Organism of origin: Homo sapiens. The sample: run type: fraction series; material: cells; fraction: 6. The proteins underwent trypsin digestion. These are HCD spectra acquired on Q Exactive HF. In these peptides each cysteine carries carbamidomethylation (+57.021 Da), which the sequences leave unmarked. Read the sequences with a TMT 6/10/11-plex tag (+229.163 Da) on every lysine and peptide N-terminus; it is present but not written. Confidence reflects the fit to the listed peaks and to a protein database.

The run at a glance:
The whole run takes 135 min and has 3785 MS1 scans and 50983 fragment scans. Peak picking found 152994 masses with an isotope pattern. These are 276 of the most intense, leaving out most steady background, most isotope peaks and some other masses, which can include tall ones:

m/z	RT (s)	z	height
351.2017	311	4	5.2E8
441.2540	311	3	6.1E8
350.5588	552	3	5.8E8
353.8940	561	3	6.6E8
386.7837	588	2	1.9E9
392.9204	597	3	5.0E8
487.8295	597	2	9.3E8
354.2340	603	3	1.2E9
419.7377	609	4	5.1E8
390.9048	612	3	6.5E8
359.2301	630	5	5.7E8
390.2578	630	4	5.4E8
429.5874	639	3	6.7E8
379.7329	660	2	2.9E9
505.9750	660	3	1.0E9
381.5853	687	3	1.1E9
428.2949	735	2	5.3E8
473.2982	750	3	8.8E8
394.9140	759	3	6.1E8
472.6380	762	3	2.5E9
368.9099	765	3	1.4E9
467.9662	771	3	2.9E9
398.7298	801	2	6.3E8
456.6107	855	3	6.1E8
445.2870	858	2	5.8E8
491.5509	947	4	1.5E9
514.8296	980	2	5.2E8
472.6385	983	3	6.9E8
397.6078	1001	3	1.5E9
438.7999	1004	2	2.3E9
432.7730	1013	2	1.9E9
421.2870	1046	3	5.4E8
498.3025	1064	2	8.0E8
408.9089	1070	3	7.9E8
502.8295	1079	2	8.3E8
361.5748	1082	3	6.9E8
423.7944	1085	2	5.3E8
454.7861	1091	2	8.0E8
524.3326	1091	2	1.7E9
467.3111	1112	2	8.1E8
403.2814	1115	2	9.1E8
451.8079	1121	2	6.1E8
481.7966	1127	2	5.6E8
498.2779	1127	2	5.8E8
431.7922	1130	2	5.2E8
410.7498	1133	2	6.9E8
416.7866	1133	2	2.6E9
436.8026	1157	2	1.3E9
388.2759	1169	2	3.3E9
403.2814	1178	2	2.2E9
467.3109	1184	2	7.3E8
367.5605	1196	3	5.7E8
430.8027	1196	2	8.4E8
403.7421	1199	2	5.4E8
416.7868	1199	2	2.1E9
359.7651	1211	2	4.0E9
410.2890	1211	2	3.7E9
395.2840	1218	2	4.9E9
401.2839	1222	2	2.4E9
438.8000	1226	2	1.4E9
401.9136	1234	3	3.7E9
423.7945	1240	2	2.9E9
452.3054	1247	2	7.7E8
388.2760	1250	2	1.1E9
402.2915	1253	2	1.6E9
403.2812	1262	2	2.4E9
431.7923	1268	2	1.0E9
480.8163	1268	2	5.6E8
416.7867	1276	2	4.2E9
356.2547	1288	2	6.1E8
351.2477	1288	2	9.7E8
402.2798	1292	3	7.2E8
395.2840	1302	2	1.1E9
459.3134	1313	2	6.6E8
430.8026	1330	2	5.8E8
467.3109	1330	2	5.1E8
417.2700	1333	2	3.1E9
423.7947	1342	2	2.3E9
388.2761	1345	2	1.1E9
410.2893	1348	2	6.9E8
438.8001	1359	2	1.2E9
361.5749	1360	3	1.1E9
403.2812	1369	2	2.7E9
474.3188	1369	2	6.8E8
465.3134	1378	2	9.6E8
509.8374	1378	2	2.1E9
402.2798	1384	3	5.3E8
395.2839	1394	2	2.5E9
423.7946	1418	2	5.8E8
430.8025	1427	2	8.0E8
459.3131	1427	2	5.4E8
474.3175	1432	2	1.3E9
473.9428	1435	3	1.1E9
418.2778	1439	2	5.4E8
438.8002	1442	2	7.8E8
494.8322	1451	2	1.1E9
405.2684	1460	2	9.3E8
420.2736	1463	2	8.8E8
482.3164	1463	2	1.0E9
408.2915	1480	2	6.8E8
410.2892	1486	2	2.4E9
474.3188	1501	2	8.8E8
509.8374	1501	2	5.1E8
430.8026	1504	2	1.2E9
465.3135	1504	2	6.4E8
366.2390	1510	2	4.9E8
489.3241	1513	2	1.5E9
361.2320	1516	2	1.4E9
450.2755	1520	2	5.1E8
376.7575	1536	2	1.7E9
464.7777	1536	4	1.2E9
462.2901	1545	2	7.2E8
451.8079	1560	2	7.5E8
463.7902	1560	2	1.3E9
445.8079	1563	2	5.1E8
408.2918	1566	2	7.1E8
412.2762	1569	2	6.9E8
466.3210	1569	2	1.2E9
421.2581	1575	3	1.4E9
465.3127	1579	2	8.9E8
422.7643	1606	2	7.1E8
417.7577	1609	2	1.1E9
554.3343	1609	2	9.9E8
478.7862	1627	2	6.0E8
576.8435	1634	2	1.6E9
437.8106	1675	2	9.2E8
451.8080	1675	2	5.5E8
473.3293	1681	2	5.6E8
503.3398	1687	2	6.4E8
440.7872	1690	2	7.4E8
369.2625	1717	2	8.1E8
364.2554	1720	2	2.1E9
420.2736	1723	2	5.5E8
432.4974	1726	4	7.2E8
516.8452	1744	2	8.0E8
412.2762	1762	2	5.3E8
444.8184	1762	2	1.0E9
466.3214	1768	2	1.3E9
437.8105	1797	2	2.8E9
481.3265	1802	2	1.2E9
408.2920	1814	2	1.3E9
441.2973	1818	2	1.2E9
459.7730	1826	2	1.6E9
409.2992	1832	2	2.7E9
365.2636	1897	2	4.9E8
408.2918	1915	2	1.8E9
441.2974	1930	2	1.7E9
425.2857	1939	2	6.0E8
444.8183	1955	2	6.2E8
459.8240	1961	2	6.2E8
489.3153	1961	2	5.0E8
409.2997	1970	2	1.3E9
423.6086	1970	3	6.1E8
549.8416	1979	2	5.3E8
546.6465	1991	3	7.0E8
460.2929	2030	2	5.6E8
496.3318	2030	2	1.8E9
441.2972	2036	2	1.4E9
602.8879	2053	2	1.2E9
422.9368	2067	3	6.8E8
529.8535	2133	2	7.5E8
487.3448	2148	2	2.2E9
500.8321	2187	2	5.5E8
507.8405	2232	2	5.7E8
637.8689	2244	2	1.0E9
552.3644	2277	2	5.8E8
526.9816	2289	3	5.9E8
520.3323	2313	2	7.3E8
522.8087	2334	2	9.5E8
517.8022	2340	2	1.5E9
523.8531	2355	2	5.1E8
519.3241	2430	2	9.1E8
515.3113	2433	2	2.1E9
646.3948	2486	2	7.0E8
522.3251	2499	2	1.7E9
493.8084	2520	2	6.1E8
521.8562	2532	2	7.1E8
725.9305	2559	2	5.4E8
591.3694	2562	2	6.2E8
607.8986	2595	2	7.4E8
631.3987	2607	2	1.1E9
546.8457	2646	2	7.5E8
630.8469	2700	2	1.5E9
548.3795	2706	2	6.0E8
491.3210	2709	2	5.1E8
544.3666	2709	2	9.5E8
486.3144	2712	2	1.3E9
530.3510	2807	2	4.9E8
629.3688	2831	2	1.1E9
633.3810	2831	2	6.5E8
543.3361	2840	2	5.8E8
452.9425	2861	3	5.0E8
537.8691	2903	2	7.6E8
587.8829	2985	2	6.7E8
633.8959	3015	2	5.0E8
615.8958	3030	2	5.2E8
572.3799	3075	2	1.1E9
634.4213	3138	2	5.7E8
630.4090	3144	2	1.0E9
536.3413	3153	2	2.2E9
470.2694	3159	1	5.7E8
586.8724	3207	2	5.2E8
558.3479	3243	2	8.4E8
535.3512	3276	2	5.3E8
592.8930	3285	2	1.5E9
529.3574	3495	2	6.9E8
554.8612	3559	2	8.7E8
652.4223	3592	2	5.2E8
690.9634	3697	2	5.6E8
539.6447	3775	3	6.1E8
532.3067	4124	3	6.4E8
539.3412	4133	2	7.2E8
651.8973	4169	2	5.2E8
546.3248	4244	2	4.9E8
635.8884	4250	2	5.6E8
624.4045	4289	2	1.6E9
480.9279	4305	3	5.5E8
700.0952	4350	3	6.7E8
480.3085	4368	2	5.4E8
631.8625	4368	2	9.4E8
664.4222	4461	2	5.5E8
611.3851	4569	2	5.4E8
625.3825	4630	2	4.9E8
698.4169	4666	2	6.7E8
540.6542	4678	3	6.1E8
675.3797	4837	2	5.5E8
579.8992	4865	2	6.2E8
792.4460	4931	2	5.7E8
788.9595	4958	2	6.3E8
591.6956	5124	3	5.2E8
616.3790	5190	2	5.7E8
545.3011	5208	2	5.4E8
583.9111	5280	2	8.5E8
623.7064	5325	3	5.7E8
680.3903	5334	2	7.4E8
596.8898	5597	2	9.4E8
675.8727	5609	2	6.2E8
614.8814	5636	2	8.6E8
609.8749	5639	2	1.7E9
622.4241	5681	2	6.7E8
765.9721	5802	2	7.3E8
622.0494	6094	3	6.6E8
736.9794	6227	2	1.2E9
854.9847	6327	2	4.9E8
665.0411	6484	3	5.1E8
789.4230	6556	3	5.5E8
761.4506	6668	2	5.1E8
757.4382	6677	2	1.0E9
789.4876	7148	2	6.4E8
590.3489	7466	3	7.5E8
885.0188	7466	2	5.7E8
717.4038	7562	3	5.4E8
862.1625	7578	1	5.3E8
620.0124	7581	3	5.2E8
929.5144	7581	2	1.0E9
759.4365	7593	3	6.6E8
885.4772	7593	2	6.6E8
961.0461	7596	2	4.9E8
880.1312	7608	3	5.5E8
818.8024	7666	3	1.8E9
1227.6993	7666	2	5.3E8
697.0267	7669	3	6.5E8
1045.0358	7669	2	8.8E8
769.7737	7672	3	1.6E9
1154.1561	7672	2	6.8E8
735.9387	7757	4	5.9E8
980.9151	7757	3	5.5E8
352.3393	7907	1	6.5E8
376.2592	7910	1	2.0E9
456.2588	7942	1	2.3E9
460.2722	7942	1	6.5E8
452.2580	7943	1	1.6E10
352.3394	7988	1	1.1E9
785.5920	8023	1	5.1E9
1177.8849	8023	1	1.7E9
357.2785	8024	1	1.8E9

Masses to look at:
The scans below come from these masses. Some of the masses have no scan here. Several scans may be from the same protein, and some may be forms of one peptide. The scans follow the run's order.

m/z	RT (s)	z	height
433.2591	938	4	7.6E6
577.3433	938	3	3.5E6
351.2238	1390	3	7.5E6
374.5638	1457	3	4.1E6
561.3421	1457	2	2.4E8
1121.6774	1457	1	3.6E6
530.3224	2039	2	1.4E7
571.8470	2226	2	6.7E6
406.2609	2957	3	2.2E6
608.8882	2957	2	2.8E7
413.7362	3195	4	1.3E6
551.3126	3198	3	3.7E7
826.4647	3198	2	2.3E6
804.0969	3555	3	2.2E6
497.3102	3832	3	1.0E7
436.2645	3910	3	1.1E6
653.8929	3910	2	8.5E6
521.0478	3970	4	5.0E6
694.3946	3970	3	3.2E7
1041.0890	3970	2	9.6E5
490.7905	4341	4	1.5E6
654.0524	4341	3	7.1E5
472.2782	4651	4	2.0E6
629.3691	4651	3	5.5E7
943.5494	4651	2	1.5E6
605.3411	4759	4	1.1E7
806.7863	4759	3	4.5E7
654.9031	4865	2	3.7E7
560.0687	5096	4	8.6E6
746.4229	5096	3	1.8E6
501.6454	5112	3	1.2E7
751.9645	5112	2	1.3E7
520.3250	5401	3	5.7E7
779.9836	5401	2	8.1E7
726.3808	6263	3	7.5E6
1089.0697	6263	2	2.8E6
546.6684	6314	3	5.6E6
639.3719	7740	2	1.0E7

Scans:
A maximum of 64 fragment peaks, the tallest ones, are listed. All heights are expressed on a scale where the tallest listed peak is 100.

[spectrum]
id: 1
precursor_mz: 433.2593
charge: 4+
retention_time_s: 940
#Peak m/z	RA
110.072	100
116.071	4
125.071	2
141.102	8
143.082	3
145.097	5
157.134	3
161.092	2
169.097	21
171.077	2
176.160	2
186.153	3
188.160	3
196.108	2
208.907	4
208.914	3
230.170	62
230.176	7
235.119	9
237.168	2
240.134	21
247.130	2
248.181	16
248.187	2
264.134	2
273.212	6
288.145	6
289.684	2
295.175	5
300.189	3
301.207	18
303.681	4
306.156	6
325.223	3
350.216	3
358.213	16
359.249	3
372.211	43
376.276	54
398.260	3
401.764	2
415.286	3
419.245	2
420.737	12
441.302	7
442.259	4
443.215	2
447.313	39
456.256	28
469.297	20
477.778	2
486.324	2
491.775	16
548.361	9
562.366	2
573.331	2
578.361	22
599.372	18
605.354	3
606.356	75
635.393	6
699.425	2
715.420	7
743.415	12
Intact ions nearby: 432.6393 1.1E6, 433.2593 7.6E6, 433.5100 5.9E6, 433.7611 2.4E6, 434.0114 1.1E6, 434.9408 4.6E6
Interpreted peaks: 376.276: y1 +K, 447.313: y2 +A, 548.361: y3 +T, 635.393: y4 +S, 301.207: b1 +A, 398.260: b2 +P, 469.297: b3 +A, 606.356: b4 +H, 303.681: b4++, 743.415: b5 +H, 372.211: b5++, 420.737: b6++ +P, 456.256: b7++ +A, 491.775: b8++ +A, 359.249: y1-NH3, 273.212: a1, 441.302: a3, 578.361: a4, 715.420: a5, 141.102: int PA-CO, 143.082: int AA, 169.097: int PA, 235.119: int HP, 240.134: int PAA, 306.156: int PAH, 443.215: int PAHH, 110.072: H immonium, 230.170: cleaved tag
Candidate: APAHHPAAISTAK
Estimated confidence: 99%
Competing matches: n/a
From: RRP12-like protein (RRP12, Q5JTH9)

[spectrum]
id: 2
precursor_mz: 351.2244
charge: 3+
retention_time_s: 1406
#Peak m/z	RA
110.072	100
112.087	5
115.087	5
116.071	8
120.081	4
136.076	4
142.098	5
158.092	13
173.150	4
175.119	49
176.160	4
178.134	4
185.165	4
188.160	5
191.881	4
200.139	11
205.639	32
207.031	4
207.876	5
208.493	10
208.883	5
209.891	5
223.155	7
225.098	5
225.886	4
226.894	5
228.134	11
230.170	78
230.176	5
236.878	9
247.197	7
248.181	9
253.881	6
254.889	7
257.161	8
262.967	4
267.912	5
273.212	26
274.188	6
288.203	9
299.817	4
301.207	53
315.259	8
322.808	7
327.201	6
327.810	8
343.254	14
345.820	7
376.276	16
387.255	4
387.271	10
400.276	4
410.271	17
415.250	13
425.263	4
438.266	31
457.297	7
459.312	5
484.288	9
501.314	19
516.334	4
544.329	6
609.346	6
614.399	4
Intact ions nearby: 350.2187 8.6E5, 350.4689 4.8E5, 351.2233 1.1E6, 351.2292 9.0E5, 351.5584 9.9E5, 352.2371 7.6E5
Interpreted peaks: 175.119: y1 +R, 274.188: y2 +V, 387.271: y3 +L, 501.314: y4 +N, 614.399: y5 +I, 301.207: b1 +A, 438.266: b2 +H, 158.092: y1-NH3, 257.161: y2-NH3, 484.288: y4-NH3, 273.212: a1, 410.271: a2, 200.139: int IN-CO, 228.134: int IN, 327.201: int NLV, 110.072: H immonium, 112.087: R-NH3 immonium, 230.170: cleaved tag
Candidate: AHINLVR
Estimated confidence: 99%
Competing matches: n/a
From: RRP12-like protein (RRP12, Q5JTH9)

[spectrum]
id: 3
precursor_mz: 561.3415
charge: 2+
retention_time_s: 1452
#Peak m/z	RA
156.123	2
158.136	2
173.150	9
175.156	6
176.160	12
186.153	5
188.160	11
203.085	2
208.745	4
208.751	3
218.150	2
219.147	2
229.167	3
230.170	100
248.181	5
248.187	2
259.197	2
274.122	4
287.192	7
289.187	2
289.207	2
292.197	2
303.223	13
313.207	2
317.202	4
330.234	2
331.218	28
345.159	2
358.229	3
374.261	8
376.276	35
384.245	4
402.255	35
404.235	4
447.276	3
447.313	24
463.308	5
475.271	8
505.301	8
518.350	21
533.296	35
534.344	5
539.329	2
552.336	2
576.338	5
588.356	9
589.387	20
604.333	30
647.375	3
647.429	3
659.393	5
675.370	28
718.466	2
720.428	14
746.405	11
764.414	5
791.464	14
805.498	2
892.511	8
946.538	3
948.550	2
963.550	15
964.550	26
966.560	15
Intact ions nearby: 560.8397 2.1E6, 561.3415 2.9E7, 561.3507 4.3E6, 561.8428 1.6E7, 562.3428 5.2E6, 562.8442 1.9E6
Interpreted peaks: 376.276: y1 +K, 447.313: y2 +A, 518.350: y3 +A, 589.387: y4 +A, 720.428: y5 +M, 791.464: y6 +A, 331.218: b1 +T, 402.255: b2 +A, 533.296: b3 +M, 604.333: b4 +A, 675.370: b5 +A, 746.405: b6 +A, 384.245: b2-H2O, 303.223: a1, 374.261: a2, 505.301: a3, 576.338: a4, 647.375: a5, 552.336: p-H2O++, 203.085: int AM, 274.122: int AMA, 345.159: int AMAA, 230.170: cleaved tag
Candidate: TAMAAAK
Estimated confidence: 99%
Competing matches: n/a
From: Large ribosomal subunit protein eL24 (RPL24, P83731)

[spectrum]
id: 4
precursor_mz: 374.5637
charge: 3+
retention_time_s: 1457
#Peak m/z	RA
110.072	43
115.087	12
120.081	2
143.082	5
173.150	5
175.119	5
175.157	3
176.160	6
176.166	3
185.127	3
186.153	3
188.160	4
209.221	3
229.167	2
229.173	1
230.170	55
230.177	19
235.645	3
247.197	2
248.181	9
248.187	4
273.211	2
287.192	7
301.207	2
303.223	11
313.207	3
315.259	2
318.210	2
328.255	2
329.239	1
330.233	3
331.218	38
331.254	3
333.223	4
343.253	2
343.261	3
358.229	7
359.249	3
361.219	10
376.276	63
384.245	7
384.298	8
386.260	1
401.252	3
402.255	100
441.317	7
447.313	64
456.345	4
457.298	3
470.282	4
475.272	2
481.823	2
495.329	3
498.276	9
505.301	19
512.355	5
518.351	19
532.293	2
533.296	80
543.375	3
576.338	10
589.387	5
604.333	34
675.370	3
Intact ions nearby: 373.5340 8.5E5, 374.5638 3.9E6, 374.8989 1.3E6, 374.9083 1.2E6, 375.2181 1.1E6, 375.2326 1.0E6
Same neutral mass as scan 3, in a different charge state and at about the same time. The peaks in common include scan 3's b2, b3, b4, b5, y1, y2, y3 and y4.
Interpreted peaks: 376.276: y1 +K, 447.313: y2 +A, 518.351: y3 +A, 589.387: y4 +A, 331.218: b1 +T, 402.255: b2 +A, 533.296: b3 +M, 604.333: b4 +A, 675.370: b5 +A, 359.249: y1-NH3, 384.245: b2-H2O, 303.223: a1, 505.301: a3, 576.338: a4, 115.087: int AA-CO, 143.082: int AA, 230.170: cleaved tag
Candidate: TAMAAAK
Estimated confidence: 99%
Competing matches: n/a
From: Large ribosomal subunit protein eL24 (RPL24, P83731)

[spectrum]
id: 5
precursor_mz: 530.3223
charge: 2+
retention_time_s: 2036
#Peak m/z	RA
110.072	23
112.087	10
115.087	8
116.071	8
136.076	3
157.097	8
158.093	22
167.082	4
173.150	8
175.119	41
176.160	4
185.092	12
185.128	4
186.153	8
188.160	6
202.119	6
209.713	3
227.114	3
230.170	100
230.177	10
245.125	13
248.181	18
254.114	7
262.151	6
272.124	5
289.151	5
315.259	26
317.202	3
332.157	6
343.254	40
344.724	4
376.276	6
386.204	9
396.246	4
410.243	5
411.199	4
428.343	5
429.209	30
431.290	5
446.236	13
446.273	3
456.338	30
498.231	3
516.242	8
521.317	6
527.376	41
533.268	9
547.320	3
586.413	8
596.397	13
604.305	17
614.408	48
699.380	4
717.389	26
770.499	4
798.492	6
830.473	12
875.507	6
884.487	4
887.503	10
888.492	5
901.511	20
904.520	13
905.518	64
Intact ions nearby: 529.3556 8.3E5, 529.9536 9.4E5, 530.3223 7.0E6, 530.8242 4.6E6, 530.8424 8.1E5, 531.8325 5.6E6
Interpreted peaks: 175.119: y1 +R, 262.151: y2 +S, 446.236: y4 +PS, 533.268: y5 +S, 604.305: y6 +A, 717.389: y7 +L, 343.254: b1 +L, 456.338: b2 +L, 527.376: b3 +A, 614.408: b4 +S, 798.492: b6 +PS, 158.093: y1-NH3, 245.125: y2-NH3, 332.157: y3-NH3, 429.209: y4-NH3, 516.242: y5-NH3, 699.380: y7-H2O, 596.397: b4-H2O, 315.259: a1, 428.343: a2, 586.413: a4, 770.499: a6, 521.317: p-H2O++, 157.097: int SP-CO, 167.082: int SP-H2O, 185.092: int SP, 185.128: int LA, 254.114: int SPS-H2O, 272.124: int SPS, 112.087: R-NH3 immonium, 230.170: cleaved tag
Candidate: LLASPSSR
Estimated confidence: 99%
Competing matches: n/a
From: Condensin complex subunit 2 (NCAPH, Q15003)

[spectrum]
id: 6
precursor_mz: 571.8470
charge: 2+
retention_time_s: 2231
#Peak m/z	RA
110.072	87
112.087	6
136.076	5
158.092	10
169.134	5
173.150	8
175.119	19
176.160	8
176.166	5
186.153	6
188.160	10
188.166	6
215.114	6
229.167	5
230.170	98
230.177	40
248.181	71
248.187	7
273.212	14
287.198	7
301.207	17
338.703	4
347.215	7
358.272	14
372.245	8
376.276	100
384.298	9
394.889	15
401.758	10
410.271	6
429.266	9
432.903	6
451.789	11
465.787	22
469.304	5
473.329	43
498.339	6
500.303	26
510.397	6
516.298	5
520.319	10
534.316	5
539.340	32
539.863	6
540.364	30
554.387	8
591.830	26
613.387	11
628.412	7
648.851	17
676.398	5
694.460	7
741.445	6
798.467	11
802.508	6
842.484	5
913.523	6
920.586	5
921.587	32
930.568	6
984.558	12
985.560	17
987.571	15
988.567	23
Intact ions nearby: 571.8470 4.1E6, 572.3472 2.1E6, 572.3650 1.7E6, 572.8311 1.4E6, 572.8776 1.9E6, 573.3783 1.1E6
Interpreted peaks: 175.119: y1 +R, 842.484: y8, 301.207: b1 +A, 372.245: b2 +A, 500.303: b3 +Q, 613.387: b4 +L, 741.445: b5 +Q, 798.467: b6 +G, 158.092: y1-NH3, 215.114: y2-NH3, 273.212: a1, 112.087: R-NH3 immonium, 230.170: cleaved tag
Candidate: AAQLQGLGR
Estimated confidence: 90%
Competing matches: n/a
From: Aldehyde dehydrogenase family 3 member B1 (ALDH3B1, P43353)

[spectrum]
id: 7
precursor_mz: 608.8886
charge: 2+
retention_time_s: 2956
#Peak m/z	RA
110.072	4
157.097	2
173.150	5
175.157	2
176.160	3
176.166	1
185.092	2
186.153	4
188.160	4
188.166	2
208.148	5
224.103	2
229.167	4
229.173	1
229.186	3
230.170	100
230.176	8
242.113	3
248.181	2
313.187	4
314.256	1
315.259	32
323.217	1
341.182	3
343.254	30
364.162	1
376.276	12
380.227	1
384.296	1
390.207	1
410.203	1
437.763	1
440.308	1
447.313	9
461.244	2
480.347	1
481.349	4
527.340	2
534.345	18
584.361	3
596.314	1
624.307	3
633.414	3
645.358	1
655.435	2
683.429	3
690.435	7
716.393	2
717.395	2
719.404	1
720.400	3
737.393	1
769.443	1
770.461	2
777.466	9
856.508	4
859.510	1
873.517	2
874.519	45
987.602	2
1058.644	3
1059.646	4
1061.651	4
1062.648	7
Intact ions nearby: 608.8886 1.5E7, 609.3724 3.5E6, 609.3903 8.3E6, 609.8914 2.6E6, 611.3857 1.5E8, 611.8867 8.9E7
Interpreted peaks: 376.276: y1 +K, 447.313: y2 +A, 534.345: y3 +S, 633.414: y4 +V, 690.435: y5 +G, 777.466: y6 +S, 874.519: y7 +P, 437.763: y7++, 343.254: b1 +L, 440.308: b2 +P, 527.340: b3 +S, 584.361: b4 +G, 683.429: b5 +V, 770.461: b6 +S, 856.508: y7-H2O, 315.259: a1, 655.435: a5, 157.097: int GV, 185.092: int PS, 224.103: int PSG-H2O, 242.113: int PSG, 341.182: int PSGV, 230.170: cleaved tag
Candidate: LPSGVSAK
Estimated confidence: 99%
Competing matches: n/a
From: RRP12-like protein (RRP12, Q5JTH9)

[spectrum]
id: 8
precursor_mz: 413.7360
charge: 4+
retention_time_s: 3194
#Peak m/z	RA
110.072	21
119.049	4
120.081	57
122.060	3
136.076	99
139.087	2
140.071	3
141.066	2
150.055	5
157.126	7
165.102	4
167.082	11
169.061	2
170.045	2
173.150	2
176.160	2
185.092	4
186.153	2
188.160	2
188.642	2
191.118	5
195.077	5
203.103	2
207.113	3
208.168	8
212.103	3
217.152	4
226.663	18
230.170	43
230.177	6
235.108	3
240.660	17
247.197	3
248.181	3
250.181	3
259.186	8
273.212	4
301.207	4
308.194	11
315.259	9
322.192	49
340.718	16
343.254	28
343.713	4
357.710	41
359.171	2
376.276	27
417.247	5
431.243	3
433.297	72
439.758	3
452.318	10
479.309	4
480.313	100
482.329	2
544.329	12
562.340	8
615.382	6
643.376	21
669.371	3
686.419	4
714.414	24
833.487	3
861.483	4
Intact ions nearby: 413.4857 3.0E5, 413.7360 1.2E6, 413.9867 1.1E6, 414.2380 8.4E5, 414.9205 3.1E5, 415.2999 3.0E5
Interpreted peaks: 376.276: y1 +K, 188.642: y1++, 433.297: y2 +G, 217.152: y2++, 562.340: y3 +E, 343.254: b1 +L, 480.313: b2 +H, 240.660: b2++, 643.376: b3 +Y, 322.192: b3++, 714.414: b4 +A, 357.710: b4++, 861.483: b5 +F, 431.243: b5++, 544.329: y3-H2O, 315.259: a1, 452.318: a2, 615.382: a3, 686.419: a4, 833.487: a5, 207.113: int YA-CO, 235.108: int YA, 110.072: H immonium, 120.081: F immonium, 136.076: Y immonium, 230.170: cleaved tag
Candidate: LHYAFQTEGK
Estimated confidence: 99%
Competing matches: n/a
From: Ribosomal protein S6 kinase alpha-3 (RPS6KA3, P51812) (or a close relative)

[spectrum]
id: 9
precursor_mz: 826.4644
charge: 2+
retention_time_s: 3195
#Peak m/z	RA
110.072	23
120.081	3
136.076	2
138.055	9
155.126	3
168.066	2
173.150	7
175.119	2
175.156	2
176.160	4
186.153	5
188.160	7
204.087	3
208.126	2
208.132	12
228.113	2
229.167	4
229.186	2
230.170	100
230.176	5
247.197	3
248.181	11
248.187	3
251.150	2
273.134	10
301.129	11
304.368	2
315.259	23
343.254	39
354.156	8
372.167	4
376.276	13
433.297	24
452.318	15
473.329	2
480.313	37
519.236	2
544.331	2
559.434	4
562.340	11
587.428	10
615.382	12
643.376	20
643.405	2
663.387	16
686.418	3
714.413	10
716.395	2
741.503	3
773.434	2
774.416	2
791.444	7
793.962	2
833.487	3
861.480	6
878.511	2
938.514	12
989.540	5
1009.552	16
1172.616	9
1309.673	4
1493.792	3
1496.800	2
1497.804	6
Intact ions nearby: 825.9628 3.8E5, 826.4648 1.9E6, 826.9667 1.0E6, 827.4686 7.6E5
Same neutral mass as scan 8, in a different charge state and at about the same time. Recurring here: scan 8's b1, b2, b3, b4, b5, y1, y2 and y3.
Interpreted peaks: 376.276: y1 +K, 433.297: y2 +G, 562.340: y3 +E, 663.387: y4 +T, 791.444: y5 +Q, 938.514: y6 +F, 1009.552: y7 +A, 1172.616: y8 +Y, 1309.673: y9 +H, 343.254: b1 +L, 480.313: b2 +H, 643.376: b3 +Y, 714.413: b4 +A, 861.480: b5 +F, 989.540: b6 +Q, 544.331: y3-H2O, 773.434: y5-H2O, 774.416: y5-NH3, 315.259: a1, 452.318: a2, 615.382: a3, 686.418: a4, 833.487: a5, 273.134: int HY-CO, 301.129: int HY, 372.167: int HYA, 519.236: int HYAF, 110.072: H immonium, 120.081: F immonium, 136.076: Y immonium, 230.170: cleaved tag
Candidate: LHYAFQTEGK
Estimated confidence: 99%
Competing matches: n/a
From: Ribosomal protein S6 kinase alpha-3 (RPS6KA3, P51812) (or a close relative)

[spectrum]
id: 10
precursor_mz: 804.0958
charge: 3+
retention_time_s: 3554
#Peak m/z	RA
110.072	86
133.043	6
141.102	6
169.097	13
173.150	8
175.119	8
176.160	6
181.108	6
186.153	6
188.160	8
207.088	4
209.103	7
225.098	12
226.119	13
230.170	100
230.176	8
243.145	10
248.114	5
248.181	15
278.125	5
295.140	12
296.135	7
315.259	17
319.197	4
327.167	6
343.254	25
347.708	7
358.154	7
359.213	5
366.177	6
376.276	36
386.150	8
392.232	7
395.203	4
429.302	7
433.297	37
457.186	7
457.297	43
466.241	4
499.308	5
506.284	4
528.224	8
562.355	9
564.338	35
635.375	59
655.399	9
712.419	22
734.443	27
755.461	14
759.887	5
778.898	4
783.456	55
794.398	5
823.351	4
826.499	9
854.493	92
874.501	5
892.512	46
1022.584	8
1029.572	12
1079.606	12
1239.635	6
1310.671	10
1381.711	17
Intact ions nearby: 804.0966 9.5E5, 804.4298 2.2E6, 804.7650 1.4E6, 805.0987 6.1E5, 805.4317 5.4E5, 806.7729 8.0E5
Interpreted peaks: 376.276: y1 +K, 433.297: y2 +G, 564.338: y3 +M, 635.375: y4 +A, 734.443: y5 +V, 892.512: y7 +SA, 1029.572: y8 +H, 778.898: y14++, 343.254: b1 +L, 457.297: b2 +N, 655.399: b4 +PT, 712.419: b5 +G, 783.456: b6 +A, 854.493: b7 +A, 1022.584: b9 +PA, 1079.606: b10 +G, 1239.635: b11 +C, 1310.671: b12 +A, 1381.711: b13 +A, 759.887: b14++ +H, 359.213: y5-NH3++, 874.501: y7-H2O, 506.284: y8-H2O++, 794.398: b15-H2O++, 315.259: a1, 429.302: a2, 755.461: a6, 826.499: a7, 141.102: int AP-CO, 169.097: int AP, 181.108: int AH-CO, 207.088: int HS-H2O, 209.103: int AH, 225.098: int HS, 226.119: int PAG, 278.125: int AHS-H2O, 296.135: int AHS, 327.167: int PTGA, 386.150: int PAGC, 395.203: int HSAV, 457.186: int PAGCA, 528.224: int PAGCAA, 110.072: H immonium, 133.043: C(cam) immonium, 230.170: cleaved tag
Candidate: LNPTGAAPAGCAAHSAVAMGK
Estimated confidence: 99%
Competing matches: n/a
From: Rab9 effector protein with kelch motifs (RABEPK, Q7Z6M1)

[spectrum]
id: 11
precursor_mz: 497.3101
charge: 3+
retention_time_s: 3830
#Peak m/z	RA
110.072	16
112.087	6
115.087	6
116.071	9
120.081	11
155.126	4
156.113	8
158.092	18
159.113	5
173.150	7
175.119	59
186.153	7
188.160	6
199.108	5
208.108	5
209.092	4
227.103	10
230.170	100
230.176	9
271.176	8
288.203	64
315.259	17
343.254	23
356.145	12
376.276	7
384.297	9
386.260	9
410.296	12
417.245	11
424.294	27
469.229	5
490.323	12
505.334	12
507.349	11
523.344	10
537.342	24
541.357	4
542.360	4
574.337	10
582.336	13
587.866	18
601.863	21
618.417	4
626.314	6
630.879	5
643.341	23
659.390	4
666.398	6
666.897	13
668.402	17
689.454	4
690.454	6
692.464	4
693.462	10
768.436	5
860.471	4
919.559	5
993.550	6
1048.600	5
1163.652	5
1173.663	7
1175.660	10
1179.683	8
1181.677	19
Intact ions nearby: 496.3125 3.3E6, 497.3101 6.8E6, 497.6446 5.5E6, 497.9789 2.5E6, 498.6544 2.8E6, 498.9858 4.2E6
Interpreted peaks: 175.119: y1 +R, 288.203: y2 +L, 417.245: y3 +E, 643.341: y5 +PE, 574.337: y7++ +FK, 343.254: b1 +I, 490.323: b2 +F, 424.294: b3++ +K, 537.342: b5++ +PE, 601.863: b6++ +E, 158.092: y1-NH3, 271.176: y2-NH3, 626.314: y5-NH3, 315.259: a1, 199.108: int PE-CO, 209.092: int PE-H2O, 227.103: int PE, 356.145: int PEE, 469.229: int PEEL, 505.334: int FK, 112.087: R-NH3 immonium, 120.081: F immonium, 230.170: cleaved tag
Candidate: IFKPEELR
Estimated confidence: 99%
Competing matches: n/a
From: CREB-binding protein (CREBBP, Q92793) (or a close relative)

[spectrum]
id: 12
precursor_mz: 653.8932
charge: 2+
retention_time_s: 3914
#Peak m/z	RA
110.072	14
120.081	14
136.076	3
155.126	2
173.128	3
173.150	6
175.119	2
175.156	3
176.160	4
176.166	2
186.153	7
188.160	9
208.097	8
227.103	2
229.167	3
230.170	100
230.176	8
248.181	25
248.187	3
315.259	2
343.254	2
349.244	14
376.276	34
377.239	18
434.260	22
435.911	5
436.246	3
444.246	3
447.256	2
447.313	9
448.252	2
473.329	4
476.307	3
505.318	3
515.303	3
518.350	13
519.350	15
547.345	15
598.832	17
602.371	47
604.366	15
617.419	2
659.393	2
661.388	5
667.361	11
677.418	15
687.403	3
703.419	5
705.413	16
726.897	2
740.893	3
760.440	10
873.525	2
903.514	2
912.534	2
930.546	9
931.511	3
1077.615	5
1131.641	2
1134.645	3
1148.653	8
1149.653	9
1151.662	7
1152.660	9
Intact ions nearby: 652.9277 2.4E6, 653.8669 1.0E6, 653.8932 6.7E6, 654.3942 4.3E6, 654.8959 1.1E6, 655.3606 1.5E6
Interpreted peaks: 376.276: y1 +K, 505.318: y2 +E, 602.371: y3 +P, 703.419: y4 +T, 760.440: y5 +G, 873.525: y6 +L, 930.546: y7 +G, 377.239: b1 +F, 434.260: b2 +G, 547.345: b3 +L, 604.366: b4 +G, 705.413: b5 +T, 931.511: b7 +PE, 912.534: y7-H2O, 687.403: b5-H2O, 349.244: a1, 519.350: a3, 677.418: a5, 903.514: a7, 227.103: int PE, 120.081: F immonium, 230.170: cleaved tag
Candidate: FGLGTPEK
Estimated confidence: 99%
Competing matches: n/a
From: F-actin-uncapping protein LRRC16A (CARMIL1, Q5VZK9)

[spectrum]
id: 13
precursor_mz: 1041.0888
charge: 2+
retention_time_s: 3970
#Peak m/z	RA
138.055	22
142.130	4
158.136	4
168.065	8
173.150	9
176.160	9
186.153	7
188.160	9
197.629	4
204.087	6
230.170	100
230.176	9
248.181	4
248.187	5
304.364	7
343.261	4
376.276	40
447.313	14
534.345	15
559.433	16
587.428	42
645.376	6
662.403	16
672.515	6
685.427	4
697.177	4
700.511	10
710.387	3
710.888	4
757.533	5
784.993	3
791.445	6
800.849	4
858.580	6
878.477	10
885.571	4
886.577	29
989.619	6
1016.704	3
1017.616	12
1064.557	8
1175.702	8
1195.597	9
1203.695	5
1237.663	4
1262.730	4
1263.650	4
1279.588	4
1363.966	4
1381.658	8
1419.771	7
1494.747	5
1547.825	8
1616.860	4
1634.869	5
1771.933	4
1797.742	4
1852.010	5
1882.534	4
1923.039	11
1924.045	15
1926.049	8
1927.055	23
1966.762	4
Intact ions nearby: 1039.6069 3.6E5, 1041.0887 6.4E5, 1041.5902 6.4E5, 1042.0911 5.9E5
Interpreted peaks: 376.276: y1 +K, 447.313: y2 +A, 534.345: y3 +S, 662.403: y4 +Q, 791.445: y5 +E, 878.477: y6 +S, 1064.557: y7 +W, 1195.597: y8 +M, 1381.658: y10 +GE, 1494.747: y11 +L, 587.428: b1 +K, 700.511: b2 +L, 757.533: b3 +G, 886.577: b4 +E, 1017.616: b5 +M, 1203.695: b6 +W, 1419.771: b8 +SE, 710.387: b8++, 1547.825: b9 +Q, 1634.869: b10 +S, 645.376: y4-NH3, 1616.860: b10-H2O, 559.433: a1, 672.515: a2, 858.580: a4, 989.619: a5, 1175.702: a6, 230.170: cleaved tag, 710.888: b8++ 13C
Candidate: KLGEMWSEQSAK
Estimated confidence: 99%
Competing matches: n/a
From: High mobility group protein B2 (HMGB2, P26583)

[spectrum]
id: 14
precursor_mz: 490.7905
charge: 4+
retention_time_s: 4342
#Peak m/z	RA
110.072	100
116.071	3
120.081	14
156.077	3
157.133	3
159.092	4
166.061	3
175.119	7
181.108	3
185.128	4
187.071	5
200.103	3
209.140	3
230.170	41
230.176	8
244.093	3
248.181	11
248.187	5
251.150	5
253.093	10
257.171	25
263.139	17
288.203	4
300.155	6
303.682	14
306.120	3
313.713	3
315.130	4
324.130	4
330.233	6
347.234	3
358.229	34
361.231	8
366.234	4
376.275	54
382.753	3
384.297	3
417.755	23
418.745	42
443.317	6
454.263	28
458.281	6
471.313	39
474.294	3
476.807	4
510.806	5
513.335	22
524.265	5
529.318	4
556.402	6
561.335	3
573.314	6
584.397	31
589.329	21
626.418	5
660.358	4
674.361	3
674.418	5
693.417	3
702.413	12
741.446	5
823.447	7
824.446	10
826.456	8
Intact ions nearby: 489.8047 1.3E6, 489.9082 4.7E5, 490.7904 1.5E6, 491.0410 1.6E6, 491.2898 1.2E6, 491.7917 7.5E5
Interpreted peaks: 376.275: y1 +K, 513.335: y2 +H, 257.171: y2++, 626.418: y3 +L, 313.713: y3++, 741.446: y4 +D, 358.229: b1 +Q, 471.313: b2 +L, 584.397: b3 +L, 361.231: b4++ +H, 418.745: b5++ +D, 454.263: b6++ +A, 510.806: b7++ +L, 330.233: a1, 443.317: a2, 556.402: a3, 157.133: int AL-CO, 185.128: int AL, 187.071: int DA, 200.103: int AQ, 244.093: int QD, 251.150: int LH, 253.093: int HD, 300.155: int DAL, 315.130: int AQD, 324.130: int HDA, 110.072: H immonium, 230.170: cleaved tag
Candidate: QLLHDALAQDLHK
Estimated confidence: 99%
Competing matches: n/a
From: Aldehyde dehydrogenase family 3 member B1 (ALDH3B1, P43353)

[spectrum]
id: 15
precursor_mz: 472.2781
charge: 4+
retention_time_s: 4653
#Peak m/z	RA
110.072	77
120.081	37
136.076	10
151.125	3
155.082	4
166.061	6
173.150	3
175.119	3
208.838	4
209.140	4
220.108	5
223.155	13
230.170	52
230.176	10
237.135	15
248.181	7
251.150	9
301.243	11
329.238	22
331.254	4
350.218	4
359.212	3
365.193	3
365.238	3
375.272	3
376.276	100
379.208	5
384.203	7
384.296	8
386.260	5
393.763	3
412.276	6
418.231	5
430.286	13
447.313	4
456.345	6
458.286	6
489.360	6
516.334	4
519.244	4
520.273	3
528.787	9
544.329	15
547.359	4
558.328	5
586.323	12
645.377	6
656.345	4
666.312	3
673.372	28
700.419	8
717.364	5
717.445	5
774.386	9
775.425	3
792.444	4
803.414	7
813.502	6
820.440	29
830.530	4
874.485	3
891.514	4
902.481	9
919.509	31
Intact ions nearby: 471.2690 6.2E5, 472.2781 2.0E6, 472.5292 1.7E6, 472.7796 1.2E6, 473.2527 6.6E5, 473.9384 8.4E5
Interpreted peaks: 376.276: y1 +K, 489.360: y2 +L, 717.445: y4 +NN, 830.530: y5 +I, 329.238: b1 +V, 430.286: b2 +T, 544.329: b3 +N, 673.372: b4 +E, 820.440: b5 +F, 919.509: b6 +V, 528.787: b7++ +H, 700.419: y4-NH3, 813.502: y5-NH3, 412.276: b2-H2O, 656.345: b4-NH3, 803.414: b5-NH3, 902.481: b6-NH3, 520.273: b7-NH3++, 301.243: a1, 516.334: a3, 645.377: a4, 792.444: a5, 891.514: a6, 209.140: int VH-CO, 223.155: int HI-CO, 237.135: int VH, 251.150: int HI, 350.218: int VHI, 365.193: int HIN, 384.203: int FVH, 110.072: H immonium, 120.081: F immonium, 230.170: cleaved tag
Candidate: VTNEFVHINNLK
Estimated confidence: 99%
Competing matches: n/a
From: Serine/threonine-protein phosphatase 6 catalytic subunit (PPP6C, O00743)

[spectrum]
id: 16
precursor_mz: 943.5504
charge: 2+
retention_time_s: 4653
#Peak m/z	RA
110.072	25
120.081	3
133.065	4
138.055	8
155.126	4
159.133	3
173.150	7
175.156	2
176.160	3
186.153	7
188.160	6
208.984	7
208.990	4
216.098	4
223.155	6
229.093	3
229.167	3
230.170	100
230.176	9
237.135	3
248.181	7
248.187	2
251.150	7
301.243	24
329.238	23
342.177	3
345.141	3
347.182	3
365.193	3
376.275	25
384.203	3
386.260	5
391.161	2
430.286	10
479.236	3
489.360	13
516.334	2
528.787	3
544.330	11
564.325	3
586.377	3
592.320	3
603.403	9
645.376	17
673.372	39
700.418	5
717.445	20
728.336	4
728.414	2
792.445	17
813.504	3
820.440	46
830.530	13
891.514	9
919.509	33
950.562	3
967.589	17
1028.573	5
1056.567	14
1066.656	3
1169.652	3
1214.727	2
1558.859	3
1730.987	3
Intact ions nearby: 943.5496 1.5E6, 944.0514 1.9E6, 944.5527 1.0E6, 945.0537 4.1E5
The same neutral mass as scan 15, in a different charge state and at about the same time. Recurring here: that scan's b4, b5, b6, b7++, y1, y2, y4 and y5.
Interpreted peaks: 376.275: y1 +K, 489.360: y2 +L, 603.403: y3 +N, 717.445: y4 +N, 830.530: y5 +I, 967.589: y6 +H, 1066.656: y7 +V, 329.238: b1 +V, 430.286: b2 +T, 544.330: b3 +N, 673.372: b4 +E, 820.440: b5 +F, 919.509: b6 +V, 1056.567: b7 +H, 528.787: b7++, 1169.652: b8 +I, 586.377: y3-NH3, 700.418: y4-NH3, 813.504: y5-NH3, 950.562: y6-NH3, 301.243: a1, 516.334: a3, 645.376: a4, 792.445: a5, 891.514: a6, 1028.573: a7, 216.098: int TN, 223.155: int HI-CO, 229.093: int NN, 237.135: int VH, 251.150: int HI, 342.177: int INN, 345.141: int TNE, 365.193: int HIN, 384.203: int FVH, 391.161: int NEF, 479.236: int HINN, 110.072: H immonium, 120.081: F immonium, 230.170: cleaved tag
Candidate: VTNEFVHINNLK
Estimated confidence: 99%
Competing matches: n/a
From: Serine/threonine-protein phosphatase 6 catalytic subunit (PPP6C, O00743)

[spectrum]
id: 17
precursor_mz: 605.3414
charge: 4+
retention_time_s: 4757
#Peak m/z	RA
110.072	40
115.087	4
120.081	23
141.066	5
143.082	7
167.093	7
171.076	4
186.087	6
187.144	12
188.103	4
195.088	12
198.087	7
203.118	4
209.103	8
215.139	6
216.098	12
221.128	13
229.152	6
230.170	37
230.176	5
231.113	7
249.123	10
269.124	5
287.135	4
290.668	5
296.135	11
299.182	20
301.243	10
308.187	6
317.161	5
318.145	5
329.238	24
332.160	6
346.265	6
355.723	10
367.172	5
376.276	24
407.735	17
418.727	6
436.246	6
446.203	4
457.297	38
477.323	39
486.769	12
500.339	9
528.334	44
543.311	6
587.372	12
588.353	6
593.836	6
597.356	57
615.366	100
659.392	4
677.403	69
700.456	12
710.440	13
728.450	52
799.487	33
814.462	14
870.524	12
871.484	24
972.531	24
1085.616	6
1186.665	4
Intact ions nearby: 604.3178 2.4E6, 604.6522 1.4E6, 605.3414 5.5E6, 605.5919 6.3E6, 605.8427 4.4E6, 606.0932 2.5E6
Interpreted peaks: 376.276: y1 +K, 477.323: y2 +T, 677.403: y4 +AE, 814.462: y5 +H, 407.735: y5++, 871.484: y6 +G, 436.246: y6++, 972.531: y7 +T, 486.769: y7++, 543.311: y8++ +I, 1186.665: y9 +T, 593.836: y9++, 329.238: b1 +V, 457.297: b2 +Q, 528.334: b3 +A, 615.366: b4 +S, 728.450: b5 +L, 799.487: b6 +A, 870.524: b7 +A, 1085.616: b9 +NT, 588.353: y3-H2O, 659.392: y4-H2O, 597.356: b4-H2O, 710.440: b5-H2O, 301.243: a1, 500.339: a3, 587.372: a4, 700.456: a5, 115.087: int AA-CO, 143.082: int AA, 167.093: int GH-CO, 186.087: int AN, 187.144: int TI-CO, 188.103: int NT-CO, 195.088: int GH, 198.087: int NT-H2O, 209.103: int HA, 215.139: int TI, 216.098: int NT, 221.128: int TF-CO, 231.113: int TF-H2O, 249.123: int TF, 269.124: int QAS-H2O, 287.135: int QAS, 296.135: int TGH, 367.172: int TGHA, 110.072: H immonium, 120.081: F immonium, 230.170: cleaved tag
Candidate: VQASLAANTFTITGHAETK
Estimated confidence: 99%
Competing matches: n/a
From: Transcription factor BTF3 (BTF3, P20290)

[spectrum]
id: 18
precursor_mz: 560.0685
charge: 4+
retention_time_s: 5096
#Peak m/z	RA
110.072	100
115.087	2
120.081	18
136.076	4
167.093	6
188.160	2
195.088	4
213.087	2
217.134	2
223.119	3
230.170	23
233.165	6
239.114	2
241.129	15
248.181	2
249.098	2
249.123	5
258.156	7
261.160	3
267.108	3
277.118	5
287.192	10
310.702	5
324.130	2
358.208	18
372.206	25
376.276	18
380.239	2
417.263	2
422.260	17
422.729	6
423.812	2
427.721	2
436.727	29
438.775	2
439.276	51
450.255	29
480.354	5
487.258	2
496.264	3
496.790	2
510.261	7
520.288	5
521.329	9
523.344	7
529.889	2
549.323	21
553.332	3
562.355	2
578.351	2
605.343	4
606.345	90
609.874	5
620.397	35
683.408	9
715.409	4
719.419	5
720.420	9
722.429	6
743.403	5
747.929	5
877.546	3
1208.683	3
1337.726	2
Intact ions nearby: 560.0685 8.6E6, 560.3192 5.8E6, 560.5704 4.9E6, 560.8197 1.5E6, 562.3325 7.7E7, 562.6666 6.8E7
Interpreted peaks: 376.276: y1 +K, 523.344: y2 +F, 620.397: y3 +P, 310.702: y3++, 877.546: y5 +TR, 439.276: y5++, 496.790: y6++ +D, 553.332: y7++ +L, 609.874: y8++ +I, 683.408: y9++ +F, 747.929: y10++ +E, 287.192: b1 +G, 450.255: b2 +Y, 549.323: b3 +V, 606.345: b4 +G, 743.403: b5 +H, 372.206: b5++, 436.727: b6++ +E, 510.261: b7++ +F, 380.239: y4-NH3++, 427.721: b6-H2O++, 422.260: a2, 521.329: a3, 578.351: a4, 715.409: a5, 167.093: int GH-CO, 195.088: int GH, 233.165: int FI-CO, 239.114: int HE-CO, 249.098: int HE-H2O, 249.123: int EF-CO, 258.156: int TR, 261.160: int FI, 267.108: int HE, 277.118: int EF, 324.130: int GHE, 110.072: H immonium, 120.081: F immonium, 136.076: Y immonium, 230.170: cleaved tag
Candidate: GYVGHEFILDTRPFK
Estimated confidence: 99%
Competing matches: n/a
From: Glycine dehydrogenase (decarboxylating), mitochondrial (GLDC, P23378)

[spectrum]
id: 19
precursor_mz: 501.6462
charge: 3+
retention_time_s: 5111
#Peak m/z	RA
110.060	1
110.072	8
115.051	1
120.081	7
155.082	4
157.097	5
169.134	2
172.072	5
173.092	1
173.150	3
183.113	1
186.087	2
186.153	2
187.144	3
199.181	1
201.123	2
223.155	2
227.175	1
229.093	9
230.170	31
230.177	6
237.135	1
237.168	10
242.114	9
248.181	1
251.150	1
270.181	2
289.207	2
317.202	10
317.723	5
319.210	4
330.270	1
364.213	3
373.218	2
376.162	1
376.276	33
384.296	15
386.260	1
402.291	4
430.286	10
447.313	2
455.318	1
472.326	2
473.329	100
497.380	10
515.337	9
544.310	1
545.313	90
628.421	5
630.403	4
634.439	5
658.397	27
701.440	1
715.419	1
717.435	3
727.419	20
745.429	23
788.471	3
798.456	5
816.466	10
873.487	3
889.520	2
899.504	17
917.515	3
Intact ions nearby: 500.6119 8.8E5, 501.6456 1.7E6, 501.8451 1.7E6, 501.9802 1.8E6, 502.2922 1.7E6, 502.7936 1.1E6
Interpreted peaks: 376.276: y1 +K, 473.329: y2 +P, 237.168: y2++, 317.202: b1 +S, 430.286: b2 +I, 545.313: b3 +D, 658.397: b4 +I, 745.429: b5 +S, 816.466: b6 +A, 917.515: b7 +T, 455.318: y2-H2O, 727.419: b5-H2O, 798.456: b6-H2O, 899.504: b7-H2O, 289.207: a1, 402.291: a2, 630.403: a4, 717.435: a5, 788.471: a6, 889.520: a7, 155.082: int AT-H2O, 173.092: int AT, 183.113: int IS-H2O, 201.123: int IS, 230.170: cleaved tag
Candidate: SIDISATIPK
Estimated confidence: 99%
Competing matches: n/a
From: Condensin complex subunit 2 (NCAPH, Q15003)

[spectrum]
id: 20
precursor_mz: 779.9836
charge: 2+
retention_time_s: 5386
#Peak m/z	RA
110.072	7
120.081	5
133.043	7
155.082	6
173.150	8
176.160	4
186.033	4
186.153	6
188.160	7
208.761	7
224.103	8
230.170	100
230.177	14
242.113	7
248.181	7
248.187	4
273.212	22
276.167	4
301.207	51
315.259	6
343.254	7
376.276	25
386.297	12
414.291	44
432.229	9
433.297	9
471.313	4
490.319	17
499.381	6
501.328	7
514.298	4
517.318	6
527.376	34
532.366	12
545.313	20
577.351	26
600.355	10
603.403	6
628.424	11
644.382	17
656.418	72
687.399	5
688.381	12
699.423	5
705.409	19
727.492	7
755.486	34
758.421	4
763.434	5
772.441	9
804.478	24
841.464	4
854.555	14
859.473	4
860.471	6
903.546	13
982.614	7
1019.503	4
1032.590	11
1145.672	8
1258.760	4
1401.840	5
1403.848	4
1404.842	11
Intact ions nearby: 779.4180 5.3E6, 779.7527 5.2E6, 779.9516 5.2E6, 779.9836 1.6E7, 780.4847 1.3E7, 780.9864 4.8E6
Interpreted peaks: 376.276: y1 +K, 433.297: y2 +G, 490.319: y3 +G, 577.351: y4 +S, 705.409: y5 +Q, 804.478: y6 +V, 903.546: y7 +V, 1032.590: y8 +E, 1145.672: y9 +L, 1258.760: y10 +L, 301.207: b1 +A, 414.291: b2 +L, 527.376: b3 +L, 656.418: b4 +E, 755.486: b5 +V, 854.555: b6 +V, 982.614: b7 +Q, 687.399: y5-H2O, 688.381: y5-NH3, 273.212: a1, 386.297: a2, 499.381: a3, 628.424: a4, 727.492: a5, 230.170: cleaved tag
Candidate: ALLEVVQSGGK
Estimated confidence: 99%
Competing matches: n/a
From: Proteasome subunit alpha type-7 (PSMA7, O14818) (or a close relative)
Probable second peptide in the scan: DSLVQSCPGSLSLCAGVK [z=3] - 432.229: b2, 532.366: y3, 545.313: b3, 603.403: y4, 644.382: b4, 763.434: y5, 772.441: b5, 859.473: b6, 1019.503: b7

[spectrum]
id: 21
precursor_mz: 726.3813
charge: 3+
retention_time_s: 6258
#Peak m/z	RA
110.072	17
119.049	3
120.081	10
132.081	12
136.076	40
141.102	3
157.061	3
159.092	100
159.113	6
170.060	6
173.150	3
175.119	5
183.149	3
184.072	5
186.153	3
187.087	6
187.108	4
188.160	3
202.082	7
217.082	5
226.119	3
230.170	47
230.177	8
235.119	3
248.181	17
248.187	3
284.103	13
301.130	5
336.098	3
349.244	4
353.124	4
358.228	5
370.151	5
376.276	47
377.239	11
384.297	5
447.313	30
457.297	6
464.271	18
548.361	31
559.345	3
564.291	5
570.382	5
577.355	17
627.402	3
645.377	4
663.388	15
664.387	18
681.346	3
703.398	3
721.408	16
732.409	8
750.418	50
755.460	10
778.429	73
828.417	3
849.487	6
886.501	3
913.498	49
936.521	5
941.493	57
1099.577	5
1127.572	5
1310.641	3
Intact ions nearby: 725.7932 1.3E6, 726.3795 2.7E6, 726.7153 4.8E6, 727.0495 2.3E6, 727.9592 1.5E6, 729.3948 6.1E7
Interpreted peaks: 376.276: y1 +K, 447.313: y2 +A, 548.361: y3 +T, 663.388: y4 +D, 750.418: y5 +S, 849.487: y6 +V, 936.521: y7 +S, 377.239: b1 +F, 464.271: b2 +S, 577.355: b3 +L, 664.387: b4 +S, 721.408: b5 +G, 778.429: b6 +G, 941.493: b7 +Y, 1127.572: b8 +W, 645.377: y4-H2O, 732.409: y5-H2O, 559.345: b3-H2O, 703.398: b5-H2O, 1310.641: b10-H2O, 349.244: a1, 913.498: a7, 1099.577: a8, 159.113: int SV-CO, 184.072: int NS-H2O, 187.108: int SV, 202.082: int NS, 217.082: int DT, 301.130: int WN, 120.081: F immonium, 136.076: Y immonium, 159.092: W immonium, 230.170: cleaved tag
Candidate: FSLSGGYWNSVSDTAK
Estimated confidence: 99%
Competing matches: n/a
From: Ribosomal protein S6 kinase alpha-3 (RPS6KA3, P51812)

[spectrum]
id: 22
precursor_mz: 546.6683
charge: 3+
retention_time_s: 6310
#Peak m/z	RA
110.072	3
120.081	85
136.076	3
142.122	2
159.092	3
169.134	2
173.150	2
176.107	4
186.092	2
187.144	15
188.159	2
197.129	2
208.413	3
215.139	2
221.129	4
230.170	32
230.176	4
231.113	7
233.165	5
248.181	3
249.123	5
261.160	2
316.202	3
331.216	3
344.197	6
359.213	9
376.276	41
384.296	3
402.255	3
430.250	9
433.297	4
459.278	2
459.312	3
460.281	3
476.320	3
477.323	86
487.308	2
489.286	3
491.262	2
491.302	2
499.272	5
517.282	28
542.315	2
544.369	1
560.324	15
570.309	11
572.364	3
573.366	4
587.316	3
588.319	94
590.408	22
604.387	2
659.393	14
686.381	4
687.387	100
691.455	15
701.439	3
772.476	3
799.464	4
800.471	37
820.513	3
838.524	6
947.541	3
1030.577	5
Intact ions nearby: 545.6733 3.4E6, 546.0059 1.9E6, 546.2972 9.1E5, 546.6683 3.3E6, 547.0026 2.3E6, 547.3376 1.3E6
Interpreted peaks: 376.276: y1 +K, 477.323: y2 +T, 590.408: y3 +I, 691.455: y4 +T, 838.524: y5 +F, 359.213: b1 +E, 430.250: b2 +A, 517.282: b3 +S, 588.319: b4 +A, 687.387: b5 +V, 800.471: b6 +L, 947.541: b7 +F, 459.312: y2-H2O, 820.513: y5-H2O, 499.272: b3-H2O, 570.309: b4-H2O, 1030.577: b8-H2O, 331.216: a1, 402.255: a2, 489.286: a3, 560.324: a4, 659.393: a5, 772.476: a6, 187.144: int TI-CO, 197.129: int TI-H2O, 215.139: int TI, 221.129: int FT-CO, 231.113: int FT-H2O, 233.165: int LF-CO, 249.123: int FT, 261.160: int LF, 120.081: F immonium, 230.170: cleaved tag
Candidate: EASAVLFTITK
Estimated confidence: 99%
Competing matches: n/a
From: Ribosomal protein S6 kinase alpha-3 (RPS6KA3, P51812)

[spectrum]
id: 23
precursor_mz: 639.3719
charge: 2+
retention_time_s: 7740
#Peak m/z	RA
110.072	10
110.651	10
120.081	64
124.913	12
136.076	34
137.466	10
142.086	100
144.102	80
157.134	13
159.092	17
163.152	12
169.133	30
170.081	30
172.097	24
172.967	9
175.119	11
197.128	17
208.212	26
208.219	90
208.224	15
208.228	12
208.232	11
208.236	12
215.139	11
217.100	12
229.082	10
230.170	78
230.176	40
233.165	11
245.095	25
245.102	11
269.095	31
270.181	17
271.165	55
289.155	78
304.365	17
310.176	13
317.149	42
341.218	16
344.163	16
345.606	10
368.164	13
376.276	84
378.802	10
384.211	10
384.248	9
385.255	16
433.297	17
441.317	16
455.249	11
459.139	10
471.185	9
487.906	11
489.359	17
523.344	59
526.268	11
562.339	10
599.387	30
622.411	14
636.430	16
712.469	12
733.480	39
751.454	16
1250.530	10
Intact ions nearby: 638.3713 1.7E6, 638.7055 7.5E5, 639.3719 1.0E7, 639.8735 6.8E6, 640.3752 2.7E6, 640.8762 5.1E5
Interpreted peaks: no assignments
Candidate: not identified

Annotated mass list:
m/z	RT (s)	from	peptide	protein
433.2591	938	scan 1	APAHHPAAISTAK	RRP12
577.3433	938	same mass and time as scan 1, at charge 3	APAHHPAAISTAK	RRP12
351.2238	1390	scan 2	AHINLVR	RRP12
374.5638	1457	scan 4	TAMAAAK	RPL24
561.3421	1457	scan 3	TAMAAAK	RPL24
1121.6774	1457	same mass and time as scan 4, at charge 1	TAMAAAK	RPL24
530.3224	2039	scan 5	LLASPSSR	NCAPH
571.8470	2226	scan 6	AAQLQGLGR	ALDH3B1
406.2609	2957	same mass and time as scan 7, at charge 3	LPSGVSAK	RRP12
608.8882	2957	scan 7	LPSGVSAK	RRP12
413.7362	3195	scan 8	LHYAFQTEGK	RPS6KA3 (or a close relative)
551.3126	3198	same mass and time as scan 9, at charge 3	LHYAFQTEGK	RPS6KA3 (or a close relative)
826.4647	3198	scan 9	LHYAFQTEGK	RPS6KA3 (or a close relative)
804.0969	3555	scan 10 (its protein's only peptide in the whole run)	LNPTGAAPAGCAAHSAVAMGK	RABEPK (rests on one peptide)
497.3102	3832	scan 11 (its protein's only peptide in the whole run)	IFKPEELR	CREBBP (or a close relative) (rests on one peptide)
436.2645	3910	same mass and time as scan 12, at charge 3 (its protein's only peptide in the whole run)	FGLGTPEK	CARMIL1 (rests on one peptide)
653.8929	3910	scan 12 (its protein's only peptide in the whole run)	FGLGTPEK	CARMIL1 (rests on one peptide)
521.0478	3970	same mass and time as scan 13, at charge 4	KLGEMWSEQSAK	HMGB2
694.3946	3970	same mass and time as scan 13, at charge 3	KLGEMWSEQSAK	HMGB2
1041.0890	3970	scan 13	KLGEMWSEQSAK	HMGB2
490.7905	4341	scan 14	QLLHDALAQDLHK	ALDH3B1
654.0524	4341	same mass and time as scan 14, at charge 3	QLLHDALAQDLHK	ALDH3B1
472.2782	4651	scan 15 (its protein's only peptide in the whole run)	VTNEFVHINNLK	PPP6C (rests on one peptide)
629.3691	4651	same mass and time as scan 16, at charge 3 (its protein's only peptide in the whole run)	VTNEFVHINNLK	PPP6C (rests on one peptide)
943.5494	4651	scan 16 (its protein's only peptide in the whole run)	VTNEFVHINNLK	PPP6C (rests on one peptide)
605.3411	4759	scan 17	VQASLAANTFTITGHAETK	BTF3
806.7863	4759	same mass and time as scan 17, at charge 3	VQASLAANTFTITGHAETK	BTF3
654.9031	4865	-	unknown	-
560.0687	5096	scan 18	GYVGHEFILDTRPFK	GLDC
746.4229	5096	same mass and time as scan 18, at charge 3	GYVGHEFILDTRPFK	GLDC
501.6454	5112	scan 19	SIDISATIPK	NCAPH
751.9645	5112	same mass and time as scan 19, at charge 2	SIDISATIPK	NCAPH
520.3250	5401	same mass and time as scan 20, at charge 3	ALLEVVQSGGK	PSMA7 (or a close relative)
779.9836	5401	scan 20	ALLEVVQSGGK	PSMA7 (or a close relative)
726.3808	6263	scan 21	FSLSGGYWNSVSDTAK	RPS6KA3
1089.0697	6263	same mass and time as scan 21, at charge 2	FSLSGGYWNSVSDTAK	RPS6KA3
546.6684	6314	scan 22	EASAVLFTITK	RPS6KA3
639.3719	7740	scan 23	unknown	-

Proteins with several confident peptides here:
- Scans 1, 2 and 7: 3 peptides of RRP12-like protein (RRP12, Q5JTH9). These scans cover residues 7-14, 274-286 and 397-403 of its 1297 residues.
- Scans 5 and 19: 2 peptides of Condensin complex subunit 2 (NCAPH, Q15003). These scans cover residues 84-101 of its 741 residues.
- Scans 6 and 14: 2 peptides of Aldehyde dehydrogenase family 3 member B1 (ALDH3B1, P43353). These scans cover residues 27-35 and 42-54 of its 468 residues.
- Scans 8, 9, 21 and 22: 3 peptides of Ribosomal protein S6 kinase alpha-3 (RPS6KA3, P51812). These scans cover residues 133-142, 515-525 and 638-653 of its 740 residues. 1 of the peptides could also come from a close relative.